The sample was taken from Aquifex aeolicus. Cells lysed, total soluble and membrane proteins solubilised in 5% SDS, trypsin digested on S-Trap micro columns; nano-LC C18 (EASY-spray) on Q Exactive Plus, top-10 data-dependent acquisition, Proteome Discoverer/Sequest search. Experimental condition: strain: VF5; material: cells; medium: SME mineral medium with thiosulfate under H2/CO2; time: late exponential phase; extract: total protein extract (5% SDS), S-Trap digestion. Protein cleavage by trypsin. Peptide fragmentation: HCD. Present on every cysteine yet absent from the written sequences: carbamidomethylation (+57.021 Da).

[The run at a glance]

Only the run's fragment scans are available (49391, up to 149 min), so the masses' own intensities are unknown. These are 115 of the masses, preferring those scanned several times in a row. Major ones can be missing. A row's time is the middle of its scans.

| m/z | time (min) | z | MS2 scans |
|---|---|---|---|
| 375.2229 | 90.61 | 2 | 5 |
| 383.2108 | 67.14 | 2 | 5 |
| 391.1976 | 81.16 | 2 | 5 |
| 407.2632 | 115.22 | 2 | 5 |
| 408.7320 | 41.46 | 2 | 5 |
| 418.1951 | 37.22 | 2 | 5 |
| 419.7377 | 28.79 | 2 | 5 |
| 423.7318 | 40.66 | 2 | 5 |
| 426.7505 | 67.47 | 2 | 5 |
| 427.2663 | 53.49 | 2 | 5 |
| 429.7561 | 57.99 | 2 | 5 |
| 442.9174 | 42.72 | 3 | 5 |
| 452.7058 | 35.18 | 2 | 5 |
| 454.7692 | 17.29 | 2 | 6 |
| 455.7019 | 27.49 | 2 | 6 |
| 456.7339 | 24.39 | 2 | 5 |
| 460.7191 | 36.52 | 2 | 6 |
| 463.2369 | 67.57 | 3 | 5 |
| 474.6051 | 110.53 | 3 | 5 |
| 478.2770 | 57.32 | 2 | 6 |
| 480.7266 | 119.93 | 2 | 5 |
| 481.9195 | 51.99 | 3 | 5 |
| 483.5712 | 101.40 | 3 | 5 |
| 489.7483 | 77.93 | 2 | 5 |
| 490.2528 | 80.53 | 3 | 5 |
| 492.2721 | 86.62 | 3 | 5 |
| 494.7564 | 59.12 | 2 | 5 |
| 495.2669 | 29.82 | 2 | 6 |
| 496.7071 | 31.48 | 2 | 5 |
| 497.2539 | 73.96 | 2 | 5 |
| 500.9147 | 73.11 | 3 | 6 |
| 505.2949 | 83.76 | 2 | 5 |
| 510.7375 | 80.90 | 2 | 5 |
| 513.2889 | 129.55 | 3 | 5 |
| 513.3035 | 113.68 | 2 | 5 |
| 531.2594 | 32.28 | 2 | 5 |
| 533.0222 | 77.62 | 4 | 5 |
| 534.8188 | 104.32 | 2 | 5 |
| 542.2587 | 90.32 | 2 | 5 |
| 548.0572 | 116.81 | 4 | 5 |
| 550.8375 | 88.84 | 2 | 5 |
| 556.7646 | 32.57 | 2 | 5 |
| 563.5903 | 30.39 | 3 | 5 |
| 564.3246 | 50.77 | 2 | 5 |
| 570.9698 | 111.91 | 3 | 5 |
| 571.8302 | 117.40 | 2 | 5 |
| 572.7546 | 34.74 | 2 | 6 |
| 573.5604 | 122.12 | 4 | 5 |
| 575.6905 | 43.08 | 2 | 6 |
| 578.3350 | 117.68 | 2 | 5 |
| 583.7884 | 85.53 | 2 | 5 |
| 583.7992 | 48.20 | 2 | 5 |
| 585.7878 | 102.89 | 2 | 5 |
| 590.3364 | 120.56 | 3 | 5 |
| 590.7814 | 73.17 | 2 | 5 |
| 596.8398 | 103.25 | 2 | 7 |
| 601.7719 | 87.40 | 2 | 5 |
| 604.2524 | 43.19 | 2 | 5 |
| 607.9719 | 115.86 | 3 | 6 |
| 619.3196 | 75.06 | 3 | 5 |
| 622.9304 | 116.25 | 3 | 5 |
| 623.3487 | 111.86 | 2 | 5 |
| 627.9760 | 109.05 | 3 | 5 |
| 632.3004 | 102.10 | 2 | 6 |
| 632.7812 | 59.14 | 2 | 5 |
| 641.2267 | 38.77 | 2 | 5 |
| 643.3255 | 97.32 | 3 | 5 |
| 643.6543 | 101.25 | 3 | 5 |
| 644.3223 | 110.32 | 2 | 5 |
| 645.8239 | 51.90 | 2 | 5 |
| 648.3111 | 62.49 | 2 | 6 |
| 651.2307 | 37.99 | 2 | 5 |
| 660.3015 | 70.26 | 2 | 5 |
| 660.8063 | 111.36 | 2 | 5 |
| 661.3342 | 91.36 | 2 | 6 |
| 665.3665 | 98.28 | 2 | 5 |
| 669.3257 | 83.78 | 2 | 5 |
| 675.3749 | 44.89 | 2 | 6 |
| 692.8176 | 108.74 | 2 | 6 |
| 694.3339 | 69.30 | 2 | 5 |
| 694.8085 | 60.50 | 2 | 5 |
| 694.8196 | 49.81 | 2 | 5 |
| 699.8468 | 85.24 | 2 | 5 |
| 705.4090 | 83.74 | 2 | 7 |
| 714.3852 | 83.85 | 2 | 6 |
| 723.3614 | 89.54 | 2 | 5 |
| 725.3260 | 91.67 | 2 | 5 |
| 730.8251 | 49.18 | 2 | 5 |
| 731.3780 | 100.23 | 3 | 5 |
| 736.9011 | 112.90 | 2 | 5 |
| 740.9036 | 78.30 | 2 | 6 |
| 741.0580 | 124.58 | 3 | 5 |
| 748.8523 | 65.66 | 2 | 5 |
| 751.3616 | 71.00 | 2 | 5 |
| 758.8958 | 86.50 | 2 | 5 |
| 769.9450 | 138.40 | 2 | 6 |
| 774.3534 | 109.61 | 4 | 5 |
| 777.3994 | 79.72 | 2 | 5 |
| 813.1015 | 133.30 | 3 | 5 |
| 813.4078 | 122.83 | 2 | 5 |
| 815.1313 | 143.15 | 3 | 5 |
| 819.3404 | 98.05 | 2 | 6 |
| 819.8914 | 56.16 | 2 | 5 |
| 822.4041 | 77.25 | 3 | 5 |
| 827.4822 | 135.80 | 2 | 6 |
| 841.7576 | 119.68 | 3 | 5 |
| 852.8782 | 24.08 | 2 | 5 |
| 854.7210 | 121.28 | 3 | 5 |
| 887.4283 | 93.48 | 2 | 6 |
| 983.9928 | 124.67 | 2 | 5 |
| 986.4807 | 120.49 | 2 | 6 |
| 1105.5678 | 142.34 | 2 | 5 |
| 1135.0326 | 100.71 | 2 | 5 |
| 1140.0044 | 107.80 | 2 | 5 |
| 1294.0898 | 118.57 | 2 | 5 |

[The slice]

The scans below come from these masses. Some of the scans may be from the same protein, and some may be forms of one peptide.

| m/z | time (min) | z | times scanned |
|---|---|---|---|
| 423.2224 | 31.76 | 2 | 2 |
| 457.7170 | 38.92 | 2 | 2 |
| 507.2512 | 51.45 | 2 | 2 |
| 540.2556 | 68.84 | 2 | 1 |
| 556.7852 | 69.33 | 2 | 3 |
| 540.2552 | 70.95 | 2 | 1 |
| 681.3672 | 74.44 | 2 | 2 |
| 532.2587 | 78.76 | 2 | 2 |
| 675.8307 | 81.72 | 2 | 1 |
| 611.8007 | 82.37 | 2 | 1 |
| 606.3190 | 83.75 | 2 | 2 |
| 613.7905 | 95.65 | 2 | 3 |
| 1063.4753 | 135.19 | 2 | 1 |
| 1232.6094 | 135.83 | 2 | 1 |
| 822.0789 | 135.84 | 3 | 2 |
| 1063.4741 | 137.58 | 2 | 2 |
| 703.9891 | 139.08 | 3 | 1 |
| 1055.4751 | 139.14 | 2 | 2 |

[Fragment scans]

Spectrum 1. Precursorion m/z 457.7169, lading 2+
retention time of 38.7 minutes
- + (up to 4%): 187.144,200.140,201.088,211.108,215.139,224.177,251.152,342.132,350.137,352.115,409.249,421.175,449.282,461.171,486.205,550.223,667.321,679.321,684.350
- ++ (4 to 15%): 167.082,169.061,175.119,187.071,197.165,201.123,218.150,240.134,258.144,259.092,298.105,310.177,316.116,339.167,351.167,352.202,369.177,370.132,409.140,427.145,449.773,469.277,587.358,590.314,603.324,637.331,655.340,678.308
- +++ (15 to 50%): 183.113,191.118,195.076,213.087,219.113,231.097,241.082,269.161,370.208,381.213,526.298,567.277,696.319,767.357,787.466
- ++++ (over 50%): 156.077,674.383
Proposed peptide: FAEGEYAK (firm, 99%)
Protein: Large ribosomal subunit protein uL1 (rplA, O67759)
Ions assigned:
191.118	a2
696.319	y6
767.357	y7
219.113	b2
567.277	y5
381.213	y3
218.150	y2
678.308	y6-H2O
201.123	y2-NH3
316.116	int EGE
298.105	int EGE-H2O
350.137	int GEY
421.175	int GEYA
200.140	y2-H2O

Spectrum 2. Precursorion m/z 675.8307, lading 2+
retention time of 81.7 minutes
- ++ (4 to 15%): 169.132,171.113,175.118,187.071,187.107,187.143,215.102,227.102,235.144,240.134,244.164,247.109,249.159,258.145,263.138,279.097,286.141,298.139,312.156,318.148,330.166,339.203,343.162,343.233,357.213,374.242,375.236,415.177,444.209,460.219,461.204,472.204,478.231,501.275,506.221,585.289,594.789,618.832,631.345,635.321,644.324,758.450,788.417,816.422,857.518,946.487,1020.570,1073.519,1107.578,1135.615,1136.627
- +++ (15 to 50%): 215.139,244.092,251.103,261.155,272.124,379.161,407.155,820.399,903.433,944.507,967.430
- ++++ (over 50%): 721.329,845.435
Proposed peptide: GADYVGGDELINK (firm, 99%)
Protein: Large ribosomal subunit protein uL1 (rplA, O67759)
Ions assigned:
845.435	y8
244.092	b3
944.507	y9
379.161	a4
261.155	y2
407.155	b4
357.213	y3-NH3
374.242	y3
788.417	y7
478.231	a5
1107.578	y10
506.221	b5

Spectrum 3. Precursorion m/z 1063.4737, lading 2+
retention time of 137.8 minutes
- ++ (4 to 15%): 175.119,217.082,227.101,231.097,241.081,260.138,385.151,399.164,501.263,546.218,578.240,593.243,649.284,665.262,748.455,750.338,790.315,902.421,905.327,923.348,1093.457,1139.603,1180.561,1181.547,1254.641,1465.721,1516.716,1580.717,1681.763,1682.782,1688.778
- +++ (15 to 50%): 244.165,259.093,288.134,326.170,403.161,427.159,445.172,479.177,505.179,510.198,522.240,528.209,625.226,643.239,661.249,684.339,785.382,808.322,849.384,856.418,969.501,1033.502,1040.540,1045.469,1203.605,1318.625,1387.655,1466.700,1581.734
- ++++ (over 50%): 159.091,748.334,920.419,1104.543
Proposed peptide: EEWTDFDVAIATPEMM(ox)PK (tentative, 55%) or EEWTDFDVAIATPEM(ox)MPK (tentative, 40%)
The doubt is over which residue is modified.
Protein: Large ribosomal subunit protein uL1 (rplA, O67759)
Ions assigned (best match):
748.334	y6
920.419	y8
159.091	W immonium
1104.543	y10
1033.502	y9
849.384	y7
1040.540	y10-CH4SO
684.339	y6-CH4SO
244.165	y2
856.418	y8-CH4SO
1203.605	y11
259.093	b2
427.159	b3-H2O
1318.625	y12
785.382	y7-CH4SO
969.501	y9-CH4SO
528.209	b4-H2O
479.177	int TDFD
403.161	int WTD
288.134	int WT
505.179	int PEMM(ox)
661.249	b5
808.322	b6
522.240	y4
445.172	b3
643.239	b5-H2O
1580.717	y14
385.151	int WTD-H2O
1139.603	y11-CH4SO
1254.641	y12-CH4SO
1093.457	b9
923.348	b7
241.081	b2-H2O
231.097	a2
546.218	b4
227.101	int PE
1465.721	y13
1681.763	y15
905.327	b7-H2O
790.315	b6-H2O
260.138	int WT-CO
902.421	y8-H2O
217.082	int TD

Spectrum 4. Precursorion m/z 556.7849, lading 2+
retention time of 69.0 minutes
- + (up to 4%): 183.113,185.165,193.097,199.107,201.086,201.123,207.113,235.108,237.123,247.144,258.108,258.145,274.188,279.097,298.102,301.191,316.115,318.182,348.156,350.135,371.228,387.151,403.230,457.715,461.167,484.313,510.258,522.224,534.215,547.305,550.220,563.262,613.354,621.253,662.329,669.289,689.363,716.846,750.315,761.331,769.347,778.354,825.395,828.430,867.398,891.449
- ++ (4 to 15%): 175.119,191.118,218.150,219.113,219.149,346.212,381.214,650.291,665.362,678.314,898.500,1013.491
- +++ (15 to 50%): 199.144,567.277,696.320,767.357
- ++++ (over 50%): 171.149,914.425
Against scan 1, this peptide measures about 198.14 Da heavier. The peaks in common include scan 1's y2, y3, y5, y6 and y7.
Proposed peptide: VVFAEGEYAK (firm, 99%)
Protein: Large ribosomal subunit protein uL1 (rplA, O67759)
Ions assigned:
914.425	y8
171.149	a2
767.357	y7
199.144	b2
696.320	y6
567.277	y5
381.214	y3
191.118	int FA-CO
219.113	int FA
1013.491	y9
218.150	y2
219.149	int VF-CO
346.212	b3
678.314	y6-H2O
348.156	int FAE
350.135	int GEY
316.115	int EGE
510.258	y4
207.113	int YA-CO
457.715	y8++
387.151	int AEGE
201.086	int AE
235.108	int YA
247.144	int VF
201.123	y2-NH3
318.182	int VFA
258.108	int AEG
298.102	int EGE-H2O

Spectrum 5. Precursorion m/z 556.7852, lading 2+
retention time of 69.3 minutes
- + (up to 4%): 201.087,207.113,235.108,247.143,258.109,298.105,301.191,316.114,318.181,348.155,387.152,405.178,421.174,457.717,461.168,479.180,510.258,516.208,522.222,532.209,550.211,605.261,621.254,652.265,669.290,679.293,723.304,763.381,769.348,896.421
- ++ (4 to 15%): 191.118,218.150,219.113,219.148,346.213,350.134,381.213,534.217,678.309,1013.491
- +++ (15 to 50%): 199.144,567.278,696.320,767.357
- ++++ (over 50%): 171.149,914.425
Same precursor as scan 4 and at about the same time. Shared peaks include scan 4's y3, y4, y5, y6, y7, y8, y8++ and y9.
Proposed peptide: VVFAEGEYAK (firm, 99%)
Protein: Large ribosomal subunit protein uL1 (rplA, O67759)
Ions assigned:
914.425	y8
171.149	a2
767.357	y7
199.144	b2
696.320	y6
567.278	y5
381.213	y3
191.118	int FA-CO
219.113	int FA
1013.491	y9
218.150	y2
346.213	b3
678.309	y6-H2O
219.148	int VF-CO
350.134	int GEY
348.155	int FAE
316.114	int EGE
510.258	y4
247.143	int VF
896.421	y8-H2O
235.108	int YA
457.717	y8++
679.293	y6-NH3
405.178	int FAEG
387.152	int AEGE
201.087	int AE
207.113	int YA-CO
421.174	int GEYA
318.181	int VFA
258.109	int AEG
479.180	int EGEY
298.105	int EGE-H2O

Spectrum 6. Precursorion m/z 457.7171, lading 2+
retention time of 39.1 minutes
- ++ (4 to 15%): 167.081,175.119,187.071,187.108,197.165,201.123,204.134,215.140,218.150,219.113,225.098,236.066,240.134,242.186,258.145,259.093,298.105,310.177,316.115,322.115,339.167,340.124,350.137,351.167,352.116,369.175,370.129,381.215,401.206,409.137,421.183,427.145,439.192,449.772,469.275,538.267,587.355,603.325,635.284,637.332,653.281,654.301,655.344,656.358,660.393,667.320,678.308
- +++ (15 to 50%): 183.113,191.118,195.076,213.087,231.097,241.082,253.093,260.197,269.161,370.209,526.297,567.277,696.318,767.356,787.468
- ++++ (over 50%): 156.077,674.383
Same precursor as scan 1 and at about the same time. The peaks in common include scan 1's b2, y2, y3, y5, y6 and y7.
Proposed peptide: FAEGEYAK (firm, 99%)
Protein: Large ribosomal subunit protein uL1 (rplA, O67759)
Ions assigned:
191.118	a2
767.356	y7
696.318	y6
567.277	y5
219.113	b2
201.123	y2-NH3
381.215	y3
218.150	y2
678.308	y6-H2O

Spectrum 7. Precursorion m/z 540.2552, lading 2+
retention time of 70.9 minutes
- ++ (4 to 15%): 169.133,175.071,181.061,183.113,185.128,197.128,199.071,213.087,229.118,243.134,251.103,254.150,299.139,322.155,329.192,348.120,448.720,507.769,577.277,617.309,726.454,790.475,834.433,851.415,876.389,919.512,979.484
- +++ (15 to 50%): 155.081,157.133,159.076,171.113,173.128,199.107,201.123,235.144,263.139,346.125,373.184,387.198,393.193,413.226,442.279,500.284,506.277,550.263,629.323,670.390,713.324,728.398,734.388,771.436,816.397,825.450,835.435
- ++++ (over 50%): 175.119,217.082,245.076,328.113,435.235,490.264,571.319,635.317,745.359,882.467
Proposed peptide: DETVELAM(ox)R (firm, 99%)
Protein: Large ribosomal subunit protein uL1 (rplA, O67759)
Ions assigned:
635.317	y5
571.319	y5-CH4SO
245.076	b2
217.082	a2
175.119	y1
328.113	b3-H2O
771.436	y7-CH4SO
506.277	y4
835.435	y7
734.388	y6
346.125	b3
670.390	y6-CH4SO
442.279	y4-CH4SO
393.193	y3
329.192	y3-CH4SO
322.155	y2
617.309	y5-H2O

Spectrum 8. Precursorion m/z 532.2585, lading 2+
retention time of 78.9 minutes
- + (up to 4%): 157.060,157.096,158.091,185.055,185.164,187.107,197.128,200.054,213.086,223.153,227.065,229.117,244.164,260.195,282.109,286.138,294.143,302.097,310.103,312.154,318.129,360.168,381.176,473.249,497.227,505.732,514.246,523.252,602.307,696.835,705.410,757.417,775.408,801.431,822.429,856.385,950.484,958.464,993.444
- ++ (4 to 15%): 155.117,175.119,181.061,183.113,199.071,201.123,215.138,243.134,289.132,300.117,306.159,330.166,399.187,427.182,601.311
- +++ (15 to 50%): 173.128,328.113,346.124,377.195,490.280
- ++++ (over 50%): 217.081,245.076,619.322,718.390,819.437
Relative to scan 7, the neutral mass is about 15.99 Da lighter. The peaks in common include scan 7's b2, b3 and y1. Shifted by that mass: scan 7's y2 to 306.159, y3 to 377.195, y4 to 490.280, y5 to 619.322, y6 to 718.390.
Proposed peptide: DETVELAMR (firm, 99%)
Protein: Large ribosomal subunit protein uL1 (rplA, O67759)
Ions assigned:
619.322	y5
819.437	y7
217.081	a2
718.390	y6
245.076	b2
490.280	y4
328.113	b3-H2O
173.128	int TV-CO
377.195	y3
346.124	b3
175.119	y1
201.123	int TV
215.138	int EL-CO
306.159	y2
427.182	b4-H2O
601.311	y5-H2O
243.134	int EL
289.132	y2-NH3
183.113	int TV-H2O
330.166	int ETV
229.117	int VE
360.168	y3-NH3
158.091	y1-NH3
312.154	int ETV-H2O
318.129	a3
801.431	y7-H2O
523.252	prec-H2O++
227.065	b2-H2O
473.249	y4-NH3

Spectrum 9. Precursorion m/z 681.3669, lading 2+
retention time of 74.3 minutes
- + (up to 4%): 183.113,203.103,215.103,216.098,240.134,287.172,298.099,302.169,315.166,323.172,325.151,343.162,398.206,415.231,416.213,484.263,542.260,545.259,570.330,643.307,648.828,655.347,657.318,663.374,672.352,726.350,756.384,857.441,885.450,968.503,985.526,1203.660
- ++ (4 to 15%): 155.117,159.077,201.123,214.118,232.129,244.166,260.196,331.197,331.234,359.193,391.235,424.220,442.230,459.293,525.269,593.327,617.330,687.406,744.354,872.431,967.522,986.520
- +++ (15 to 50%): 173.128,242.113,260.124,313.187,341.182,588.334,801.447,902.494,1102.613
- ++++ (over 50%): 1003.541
Proposed peptide: TGTVTTNVEQAIK (firm, 99%)
Protein: Large ribosomal subunit protein uL1 (rplA, O67759)
Ions assigned:
1003.541	y9
902.494	y8
242.113	b3-H2O
260.124	b3
1102.613	y10
801.447	y7
313.187	int QAI
341.182	b4-H2O
588.334	y5
173.128	int TV-CO
159.077	b2
593.327	y11-H2O++
201.123	int TV
687.406	y6
459.293	y4
214.118	int NV
331.234	y3
331.197	a4
260.196	y2
442.230	b5-H2O
232.129	a3
986.520	y9-NH3
359.193	b4
216.098	int TN
343.162	int NVE
315.166	int TNV
183.113	int TV-H2O
416.213	int VTTN
1203.660	y11
756.384	b8-H2O
657.318	b7-H2O
203.103	int TT
302.169	int TVT
570.330	y5-H2O
985.526	y9-H2O
325.151	int NVE-H2O

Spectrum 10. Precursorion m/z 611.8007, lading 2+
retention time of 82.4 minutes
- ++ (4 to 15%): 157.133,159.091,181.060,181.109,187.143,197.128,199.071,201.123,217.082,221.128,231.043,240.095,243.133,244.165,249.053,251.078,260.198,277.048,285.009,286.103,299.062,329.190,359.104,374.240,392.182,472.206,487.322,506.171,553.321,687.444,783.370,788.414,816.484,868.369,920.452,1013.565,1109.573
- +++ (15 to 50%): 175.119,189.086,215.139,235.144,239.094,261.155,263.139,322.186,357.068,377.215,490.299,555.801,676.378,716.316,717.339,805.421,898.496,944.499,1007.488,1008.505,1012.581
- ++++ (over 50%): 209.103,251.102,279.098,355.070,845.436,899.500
Relative to scan 2, this peptide measures about 128.06 Da lighter. Shared peaks include that scan's y2, y3, y7, y8 and y9. Shifted by that mass: scan 2's b4 to 279.098 (b2 here).
Proposed peptide: DYVGGDELINK (firm, 99%)
Protein: Large ribosomal subunit protein uL1 (rplA, O67759)
Ions assigned:
251.102	a2
845.436	y8
279.098	b2
944.499	y9
261.155	y2
788.414	y7
374.240	y3
487.322	y4

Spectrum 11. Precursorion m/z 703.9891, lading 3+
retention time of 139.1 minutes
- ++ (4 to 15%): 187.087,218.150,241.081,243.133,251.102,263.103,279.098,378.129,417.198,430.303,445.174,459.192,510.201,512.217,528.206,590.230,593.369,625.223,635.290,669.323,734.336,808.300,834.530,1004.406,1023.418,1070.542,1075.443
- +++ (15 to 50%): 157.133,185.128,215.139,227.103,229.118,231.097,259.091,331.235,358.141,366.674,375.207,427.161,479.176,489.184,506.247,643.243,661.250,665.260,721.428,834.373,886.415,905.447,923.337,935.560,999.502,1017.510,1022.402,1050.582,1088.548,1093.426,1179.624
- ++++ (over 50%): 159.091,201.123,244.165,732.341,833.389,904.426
Proposed peptide: EEWTDFDVAIATPEMMPK (firm, 99%)
Protein: Large ribosomal subunit protein uL1 (rplA, O67759)
Ions assigned:
732.341	y6
904.426	y8
833.389	y7
159.091	W immonium
244.165	y2
923.337	b7
1017.510	y9
358.141	int PEM
366.674	y6++
886.415	y8-H2O
643.243	b5-H2O
1088.548	y10
661.250	b5
227.103	int PE
231.097	a2
489.184	int PEMM
479.176	int TDFD
259.091	b2
427.161	b3-H2O
506.247	y4
157.133	int AI-CO
185.128	int AI
375.207	y3
999.502	y9-H2O
1022.402	b8
378.129	int DFD
241.081	b2-H2O
263.103	int DF
1070.542	y10-H2O
528.206	b4-H2O
635.290	y5
417.198	y7++
459.192	int TPEM
445.174	b3
1075.443	b9-H2O
1004.406	b8-H2O
Probably co-isolated: DLEDTLQYVLAK, charge 2, m/z 704.37; its peaks: y2 218.150, b2 229.118, y3 331.235, y4 430.303, y5 593.369, y6 721.428, y8 935.560, y9 1050.582, y10 1179.624

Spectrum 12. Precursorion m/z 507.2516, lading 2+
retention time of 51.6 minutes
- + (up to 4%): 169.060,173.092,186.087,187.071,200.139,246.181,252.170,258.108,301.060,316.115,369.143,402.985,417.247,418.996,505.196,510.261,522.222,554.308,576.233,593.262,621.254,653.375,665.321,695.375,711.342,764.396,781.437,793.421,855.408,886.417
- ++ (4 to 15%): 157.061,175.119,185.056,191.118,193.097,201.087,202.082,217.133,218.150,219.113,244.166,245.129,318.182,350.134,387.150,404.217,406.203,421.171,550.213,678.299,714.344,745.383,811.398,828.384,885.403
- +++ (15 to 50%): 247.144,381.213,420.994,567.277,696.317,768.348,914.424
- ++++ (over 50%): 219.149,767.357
Compared with scan 4, the neutral mass is about 99.07 Da lighter. The peaks in common include scan 4's y2, y3, y4, y5, y6, y7 and y8. Moved by the same mass: that scan's b3 to 247.144 (b2 here).
Proposed peptide: VFAEGEYAK (firm, 99%)
Protein: Large ribosomal subunit protein uL1 (rplA, O67759)
Ions assigned:
767.357	y7
219.149	a2
567.277	y5
914.424	y8
247.144	b2
696.317	y6
381.213	y3
218.150	y2
350.134	int GEY
219.113	int FA
191.118	int FA-CO
387.150	int AEGE
201.087	int AE
421.171	int GEYA
318.182	b3
258.108	int AEG
316.115	int EGE
187.071	int EG
173.092	int AE-CO
169.060	int EG-H2O
510.261	y4
200.139	y2-H2O

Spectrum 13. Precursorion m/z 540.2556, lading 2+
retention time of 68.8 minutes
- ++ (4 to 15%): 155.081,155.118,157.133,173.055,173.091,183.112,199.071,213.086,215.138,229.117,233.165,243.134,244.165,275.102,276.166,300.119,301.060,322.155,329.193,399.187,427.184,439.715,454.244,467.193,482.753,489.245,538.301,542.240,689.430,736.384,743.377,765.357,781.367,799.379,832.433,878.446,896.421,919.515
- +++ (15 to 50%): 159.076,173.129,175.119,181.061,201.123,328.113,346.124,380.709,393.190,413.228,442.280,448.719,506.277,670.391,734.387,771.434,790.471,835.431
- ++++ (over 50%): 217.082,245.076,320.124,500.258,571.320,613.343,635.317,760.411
Same precursor as scan 7, but 2 min earlier. The peaks in common include scan 7's b3, y1, y2, y3, y4, y5, y6 and y7.
Proposed peptide: DETVELAM(ox)R (firm, 99%)
Protein: Large ribosomal subunit protein uL1 (rplA, O67759)
Ions assigned:
635.317	y5
217.082	a2
245.076	b2
571.320	y5-CH4SO
328.113	b3-H2O
506.277	y4
734.387	y6
771.434	y7-CH4SO
346.124	b3
835.431	y7
175.119	y1
670.391	y6-CH4SO
393.190	y3
329.193	y3-CH4SO
427.184	b4-H2O
322.155	y2
489.245	y4-NH3

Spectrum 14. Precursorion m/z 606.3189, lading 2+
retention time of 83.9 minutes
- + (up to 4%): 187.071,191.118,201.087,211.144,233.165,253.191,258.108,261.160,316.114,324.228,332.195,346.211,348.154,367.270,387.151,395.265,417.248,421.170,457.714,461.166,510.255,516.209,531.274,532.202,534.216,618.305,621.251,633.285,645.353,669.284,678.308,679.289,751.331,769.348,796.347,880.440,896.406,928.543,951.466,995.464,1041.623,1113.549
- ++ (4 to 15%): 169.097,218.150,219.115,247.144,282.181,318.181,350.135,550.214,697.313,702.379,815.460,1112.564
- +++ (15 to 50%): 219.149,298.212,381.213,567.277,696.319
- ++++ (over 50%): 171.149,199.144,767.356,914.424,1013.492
Compared with scan 5, this peptide measures about 99.07 Da heavier. Shared peaks include that scan's y3, y4, y5, y6, y7, y8, y8++ and y9.
Proposed peptide: VVVFAEGEYAK (firm, 99%)
Protein: Large ribosomal subunit protein uL1 (rplA, O67759)
Ions assigned:
199.144	b2
171.149	a2
914.424	y8
1013.492	y9
767.356	y7
696.319	y6
567.277	y5
219.149	int VF-CO
381.213	y3
298.212	b3
247.144	int VF
1112.564	y10
702.379	b7
218.150	y2
350.135	int GEY
318.181	int VFA
510.255	y4
387.151	int AEGE
678.308	y6-H2O
348.154	int FAE
645.353	b6
417.248	int VVFA
421.170	int GEYA
316.114	int EGE
346.211	int VVF
457.714	y8++
258.108	int AEG
896.406	y8-H2O
187.071	int EG
679.289	y6-NH3
201.087	int AE
Probably co-isolated: APLIIGPGGSTVK, charge 2, m/z 605.36; its peaks: b2 169.097, b3 282.181, b4 395.265, y9 815.460, y10 928.543, y11 1041.623

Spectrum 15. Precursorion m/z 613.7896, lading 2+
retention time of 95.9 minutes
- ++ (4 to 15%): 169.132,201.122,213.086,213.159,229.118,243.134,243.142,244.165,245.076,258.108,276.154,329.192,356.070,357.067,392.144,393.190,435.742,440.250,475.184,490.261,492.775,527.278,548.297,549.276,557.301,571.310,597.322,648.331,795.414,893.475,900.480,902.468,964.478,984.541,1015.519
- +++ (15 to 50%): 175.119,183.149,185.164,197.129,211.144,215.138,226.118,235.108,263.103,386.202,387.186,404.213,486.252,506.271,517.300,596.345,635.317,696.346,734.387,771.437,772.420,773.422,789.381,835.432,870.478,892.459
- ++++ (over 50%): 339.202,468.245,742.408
Against scan 13, this peptide measures about 147.07 Da heavier. The peaks in common include scan 13's y1, y3, y4, y5, y6 and y7. Shifted by that mass: scan 13's b2 to 392.144 (b3 here).
Proposed peptide: FDETVELAM(ox)R (firm, 99%)
Protein: Large ribosomal subunit protein uL1 (rplA, O67759)
Ions assigned:
635.317	y5
263.103	b2
175.119	y1
506.271	y4
771.437	y7-CH4SO
734.387	y6
235.108	a2
835.432	y7
964.478	y8
900.480	y8-CH4SO
329.192	y3-CH4SO
393.190	y3
475.184	b4-H2O
392.144	b3

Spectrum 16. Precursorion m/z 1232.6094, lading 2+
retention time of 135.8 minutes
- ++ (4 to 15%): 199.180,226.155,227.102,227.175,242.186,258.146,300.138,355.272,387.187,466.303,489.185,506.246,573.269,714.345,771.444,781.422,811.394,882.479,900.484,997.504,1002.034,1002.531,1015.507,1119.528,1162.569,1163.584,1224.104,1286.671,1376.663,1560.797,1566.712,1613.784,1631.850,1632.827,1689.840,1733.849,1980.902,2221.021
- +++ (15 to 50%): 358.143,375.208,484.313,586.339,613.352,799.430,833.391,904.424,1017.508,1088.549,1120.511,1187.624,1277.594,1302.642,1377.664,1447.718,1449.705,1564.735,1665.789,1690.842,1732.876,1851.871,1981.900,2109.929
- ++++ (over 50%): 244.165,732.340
Compared with scan 11, this peptide measures about 354.26 Da heavier. The peaks in common include that scan's y2, y3, y4, y6, y7, y8, y9 and y10. Shifted by that mass: scan 11's b2 to 613.352 (b5 here), b3 to 799.430 (b6 here), b5 to 1015.507 (b8 here), b7 to 1277.594 (b10 here), b8 to 1376.663 (b11 here).
Proposed peptide: ILKEEWTDFDVAIATPEMMPK (firm, 99%)
Protein: Large ribosomal subunit protein uL1 (rplA, O67759)
Ions assigned:
732.340	y6
244.165	y2
904.424	y8
833.391	y7
1088.549	y10
1665.789	y15
1449.705	y13
799.430	b6
1564.735	y14
613.352	b5
1017.508	y9
484.313	b4
1851.871	y16
1302.642	y12
1187.624	y11
1981.900	y17 isotope
1732.876	b15
358.143	int PEM
1277.594	b10
375.208	y3
1377.664	b11 isotope
2109.929	y18
1447.718	b12
573.269	int KEEW
227.102	int PE
506.246	y4
1119.528	y19++
1560.797	b13
1015.507	b8
1224.104	prec-NH3++
1376.663	b11
226.155	y2-H2O
1980.902	y17
199.180	a2
900.484	b7
387.187	int KEE
489.185	int PEMM
771.444	a6
1631.850	b14
1162.569	b9
242.186	int LK
355.272	b3
781.422	b6-H2O
258.146	int KE
466.303	b4-H2O
227.175	b2
997.504	b8-H2O
882.479	b7-H2O
2221.021	b19

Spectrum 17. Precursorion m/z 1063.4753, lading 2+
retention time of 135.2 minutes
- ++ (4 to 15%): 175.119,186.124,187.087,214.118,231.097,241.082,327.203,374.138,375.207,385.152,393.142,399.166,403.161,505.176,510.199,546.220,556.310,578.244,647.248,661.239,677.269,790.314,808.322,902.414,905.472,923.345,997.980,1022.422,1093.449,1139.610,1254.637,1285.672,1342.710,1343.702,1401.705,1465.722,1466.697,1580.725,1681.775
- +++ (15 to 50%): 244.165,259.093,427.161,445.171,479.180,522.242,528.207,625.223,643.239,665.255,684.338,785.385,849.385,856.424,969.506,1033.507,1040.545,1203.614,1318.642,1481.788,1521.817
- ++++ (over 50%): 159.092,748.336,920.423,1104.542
Compared with scan 11, this peptide measures about 15.99 Da heavier. Shared peaks include that scan's b2, b3, b7, b8, y2 and y3. Moved by the same mass: scan 11's y4 to 522.242, y6 to 748.336, y7 to 849.385, y8 to 920.423, y9 to 1033.507.
Proposed peptide: EEWTDFDVAIATPEM(ox)MPK (good, 95%)
Protein: Large ribosomal subunit protein uL1 (rplA, O67759)
Ions assigned:
748.336	y6
1104.542	y10
920.423	y8
159.092	W immonium
849.385	y7
1033.507	y9
684.338	y6-CH4SO
856.424	y8-CH4SO
1040.545	y10-CH4SO
1318.642	y12
427.161	b3-H2O
259.093	b2
244.165	y2
1203.614	y11
785.385	y7-CH4SO
969.506	y9-CH4SO
445.171	b3
528.207	b4-H2O
522.242	y4
643.239	b5-H2O
479.180	int TDFD
505.176	int PEM(ox)M
790.314	b6-H2O
1254.637	y12-CH4SO
923.345	b7
1465.722	y13
403.161	int WTD
1580.725	y14
374.138	int PEM(ox)
546.220	b4
1681.775	y15
1093.449	b9
808.322	b6
1139.610	y11-CH4SO
1401.705	y13-CH4SO
375.207	y3
1022.422	b8
241.082	b2-H2O
385.152	int WTD-H2O
902.414	y8-H2O
231.097	a2

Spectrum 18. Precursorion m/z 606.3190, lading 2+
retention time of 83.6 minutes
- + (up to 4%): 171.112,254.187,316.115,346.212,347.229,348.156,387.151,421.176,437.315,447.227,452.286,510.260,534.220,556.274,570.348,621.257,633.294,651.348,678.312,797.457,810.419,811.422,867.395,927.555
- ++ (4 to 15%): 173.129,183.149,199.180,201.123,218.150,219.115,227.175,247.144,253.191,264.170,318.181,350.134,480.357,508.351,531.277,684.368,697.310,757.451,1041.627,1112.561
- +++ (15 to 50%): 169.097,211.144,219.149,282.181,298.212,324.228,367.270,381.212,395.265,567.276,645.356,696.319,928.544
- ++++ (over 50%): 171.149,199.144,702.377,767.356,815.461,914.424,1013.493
The same precursor as scan 14 and at about the same time. Shared peaks include that scan's y3, y4, y5, y6, y7, y8, y9 and y10.
Proposed peptide: VVVFAEGEYAK (firm, 99%)
Protein: Large ribosomal subunit protein uL1 (rplA, O67759)
Ions assigned:
171.149	a2
199.144	b2
914.424	y8
1013.493	y9
702.377	b7
767.356	y7
645.356	b6
696.319	y6
567.276	y5
219.149	int VF-CO
381.212	y3
298.212	b3
247.144	int VF
218.150	y2
318.181	int VFA
1112.561	y10
201.123	y2-NH3
350.134	int GEY
684.368	b7-H2O
510.260	y4
678.312	y6-H2O
316.115	int EGE
346.212	int VVF
348.156	int FAE
387.151	int AEGE
Probably co-isolated: APLIIGPGGSTVK, charge 2, m/z 605.36; its peaks: b2 169.097, b3 282.181, y3 347.229, b4 395.265, b5 508.351, y9 815.461, y10 928.544, y11 1041.627

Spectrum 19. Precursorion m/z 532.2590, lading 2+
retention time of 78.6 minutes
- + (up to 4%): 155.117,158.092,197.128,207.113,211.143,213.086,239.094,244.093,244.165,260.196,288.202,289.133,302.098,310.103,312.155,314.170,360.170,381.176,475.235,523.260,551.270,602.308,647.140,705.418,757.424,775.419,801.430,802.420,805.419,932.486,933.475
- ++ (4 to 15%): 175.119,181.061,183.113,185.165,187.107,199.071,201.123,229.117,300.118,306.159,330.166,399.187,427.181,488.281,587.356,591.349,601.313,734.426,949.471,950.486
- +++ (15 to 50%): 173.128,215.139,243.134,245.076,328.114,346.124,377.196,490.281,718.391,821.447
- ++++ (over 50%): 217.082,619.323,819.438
The same precursor as scan 8 and at about the same time. The peaks in common include scan 8's b3, y1, y2, y3, y4, y5, y6 and y7.
Proposed peptide: DETVELAMR (firm, 99%)
Protein: Large ribosomal subunit protein uL1 (rplA, O67759)
Ions assigned:
619.323	y5
819.438	y7
217.082	a2
718.391	y6
245.076	b2
490.281	y4
328.114	b3-H2O
215.139	int EL-CO
173.128	int TV-CO
377.196	y3
346.124	b3
243.134	int EL
175.119	y1
201.123	int TV
601.313	y5-H2O
427.181	b4-H2O
306.159	y2
229.117	int VE
183.113	int TV-H2O
330.166	int ETV
289.133	y2-NH3
360.170	y3-NH3
801.430	y7-H2O
312.155	int ETV-H2O
158.092	y1-NH3
314.170	int ELA

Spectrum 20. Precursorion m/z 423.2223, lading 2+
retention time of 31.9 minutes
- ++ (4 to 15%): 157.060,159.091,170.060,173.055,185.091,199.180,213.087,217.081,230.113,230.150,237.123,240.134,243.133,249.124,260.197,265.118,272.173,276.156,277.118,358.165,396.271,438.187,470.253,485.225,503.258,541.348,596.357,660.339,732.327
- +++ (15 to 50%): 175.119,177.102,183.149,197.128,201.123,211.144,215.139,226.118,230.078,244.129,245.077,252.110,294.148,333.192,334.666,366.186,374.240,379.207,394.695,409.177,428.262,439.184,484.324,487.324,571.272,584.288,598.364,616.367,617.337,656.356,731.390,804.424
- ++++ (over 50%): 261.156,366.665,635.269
Compared with scan 10, the neutral mass is about 377.16 Da lighter. Recurring here: that scan's y2, y3 and y4.
Proposed peptide: GGDELINK (firm, 99%)
Protein: Large ribosomal subunit protein uL1 (rplA, O67759)
Ions assigned:
261.156	y2
374.240	y3
487.324	y4
230.078	b3
731.390	y6
244.129	y2-NH3
616.367	y5

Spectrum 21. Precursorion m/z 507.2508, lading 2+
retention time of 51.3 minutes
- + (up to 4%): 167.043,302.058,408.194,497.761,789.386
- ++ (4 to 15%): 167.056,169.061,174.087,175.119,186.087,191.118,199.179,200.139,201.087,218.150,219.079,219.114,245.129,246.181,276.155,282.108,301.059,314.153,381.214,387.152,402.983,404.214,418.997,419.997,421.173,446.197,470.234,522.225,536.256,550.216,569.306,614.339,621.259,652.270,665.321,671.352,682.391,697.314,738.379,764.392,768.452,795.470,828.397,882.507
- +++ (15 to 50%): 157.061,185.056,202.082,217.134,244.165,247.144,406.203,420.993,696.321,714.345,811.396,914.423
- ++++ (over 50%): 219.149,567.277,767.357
The same precursor as scan 12 and at about the same time. Shared peaks include scan 12's b2, y2, y3, y5, y6, y7 and y8.
Proposed peptide: VFAEGEYAK (firm, 99%)
Protein: Large ribosomal subunit protein uL1 (rplA, O67759)
Ions assigned:
767.357	y7
219.149	a2
567.277	y5
914.423	y8
247.144	b2
696.321	y6
381.214	y3
218.150	y2
387.152	int AEGE
421.173	int GEYA
200.139	y2-H2O

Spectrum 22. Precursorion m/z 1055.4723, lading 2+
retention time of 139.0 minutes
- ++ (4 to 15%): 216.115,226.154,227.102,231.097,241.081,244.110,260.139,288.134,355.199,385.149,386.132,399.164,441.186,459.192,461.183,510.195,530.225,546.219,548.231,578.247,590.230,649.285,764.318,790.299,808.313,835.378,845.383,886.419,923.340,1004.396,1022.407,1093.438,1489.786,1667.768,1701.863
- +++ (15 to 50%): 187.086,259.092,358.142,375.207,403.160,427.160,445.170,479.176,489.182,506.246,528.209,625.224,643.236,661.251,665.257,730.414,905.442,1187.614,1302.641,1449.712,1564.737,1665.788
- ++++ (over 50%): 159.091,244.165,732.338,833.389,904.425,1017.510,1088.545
The same neutral mass as scan 11, at another charge and at about the same time. Recurring here: scan 11's y2, y3, y4, y6, y7, y8, y9 and y10.
Proposed peptide: EEWTDFDVAIATPEMMPK (good, 90%)
Protein: Large ribosomal subunit protein uL1 (rplA, O67759)
Ions assigned:
732.338	y6
1088.545	y10
159.091	W immonium
904.425	y8
244.165	y2
833.389	y7
1017.510	y9
1302.641	y12
1187.614	y11
259.092	b2
1449.712	y13
358.142	int PEM
427.160	b3-H2O
1564.737	y14
375.207	y3
643.236	b5-H2O
661.251	b5
479.176	int TDFD
1665.788	y15
445.170	b3
528.209	b4-H2O
489.182	int PEMM
506.246	y4
403.160	int WTD
288.134	int WT
546.219	b4
923.340	b7
1022.407	b8
231.097	a2
790.299	b6-H2O
808.313	b6
226.154	y2-H2O
385.149	int WTD-H2O
1004.396	b8-H2O
459.192	int TPEM
227.102	int PE
260.139	int WT-CO
241.081	b2-H2O
886.419	y8-H2O
1093.438	b9

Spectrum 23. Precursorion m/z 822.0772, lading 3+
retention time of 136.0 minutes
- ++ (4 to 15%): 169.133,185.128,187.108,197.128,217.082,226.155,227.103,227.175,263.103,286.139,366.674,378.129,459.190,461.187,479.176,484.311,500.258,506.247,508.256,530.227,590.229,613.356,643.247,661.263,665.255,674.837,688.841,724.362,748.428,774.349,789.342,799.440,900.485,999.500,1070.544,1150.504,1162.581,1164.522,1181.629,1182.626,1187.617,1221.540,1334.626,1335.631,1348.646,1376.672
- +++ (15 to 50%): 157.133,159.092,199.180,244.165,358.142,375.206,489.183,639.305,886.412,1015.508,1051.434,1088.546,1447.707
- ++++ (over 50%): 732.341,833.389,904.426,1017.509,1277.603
The same neutral mass as scan 16, in a different charge state and at about the same time. Shared peaks include that scan's y3, y4, y6, y7, y8, y9, y10 and y11.
Proposed peptide: ILKEEWTDFDVAIATPEMMPK (firm, 99%)
Protein: Large ribosomal subunit protein uL1 (rplA, O67759)
Ions assigned:
904.426	y8
732.341	y6
833.389	y7
1277.603	b10
1017.509	y9
244.165	y2
1088.546	y10
639.305	b10++
1447.707	b12
159.092	W immonium
358.142	int PEM
199.180	a2
489.183	int PEMM
375.206	y3
157.133	int AI-CO
1015.508	b8
886.412	y8-H2O
185.128	int AI
506.247	y4
227.175	b2
227.103	int PE
799.440	b6
366.674	y6++
613.356	b5
263.103	int DF
1070.544	y10-H2O
378.129	int DFD
479.176	int TDFD
999.500	y9-H2O
459.190	int TPEM
1376.672	b11
900.485	b7
500.258	y9-H2O++
286.139	int DVA
1162.581	b9
508.256	b8++
484.311	b4
688.841	b11++
169.133	b3-H2O++
226.155	y2-H2O
217.082	int TD
724.362	b12++
1187.617	y11

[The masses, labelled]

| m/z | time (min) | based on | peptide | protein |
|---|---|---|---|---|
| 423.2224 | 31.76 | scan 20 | GGDELINK | rplA |
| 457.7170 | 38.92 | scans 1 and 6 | FAEGEYAK | rplA |
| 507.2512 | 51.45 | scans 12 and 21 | VFAEGEYAK | rplA |
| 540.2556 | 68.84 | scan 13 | DETVELAM(ox)R | rplA |
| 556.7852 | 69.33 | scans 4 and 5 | VVFAEGEYAK | rplA |
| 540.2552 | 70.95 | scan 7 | DETVELAM(ox)R | rplA |
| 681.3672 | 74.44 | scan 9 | TGTVTTNVEQAIK | rplA |
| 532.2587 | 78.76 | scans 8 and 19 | DETVELAMR | rplA |
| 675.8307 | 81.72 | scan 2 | GADYVGGDELINK | rplA |
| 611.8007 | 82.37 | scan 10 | DYVGGDELINK | rplA |
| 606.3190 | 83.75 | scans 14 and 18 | VVVFAEGEYAK | rplA |
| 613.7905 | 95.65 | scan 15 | FDETVELAM(ox)R | rplA |
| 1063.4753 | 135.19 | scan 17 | EEWTDFDVAIATPEM(ox)MPK | rplA |
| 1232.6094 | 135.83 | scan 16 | ILKEEWTDFDVAIATPEMMPK | rplA |
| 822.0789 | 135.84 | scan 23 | ILKEEWTDFDVAIATPEMMPK | rplA |
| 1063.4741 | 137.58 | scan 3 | EEWTDFDVAIATPEMM(ox)PK (site uncertain) | rplA |
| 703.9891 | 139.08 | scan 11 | EEWTDFDVAIATPEMMPK | rplA |
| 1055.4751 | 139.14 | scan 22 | EEWTDFDVAIATPEMMPK | rplA |

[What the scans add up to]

- Scans 1, 2, 3, 4, 5, 6, 7, 8, 9, 10, 11, 12, 13, 14, 15, 16, 17, 18, 19, 20, 21, 22 and 23: 12 peptides of Large ribosomal subunit protein uL1 (rplA, O67759). These scans cover residues 41-50, 78-88, 94-127 and 146-158 of its 242 residues.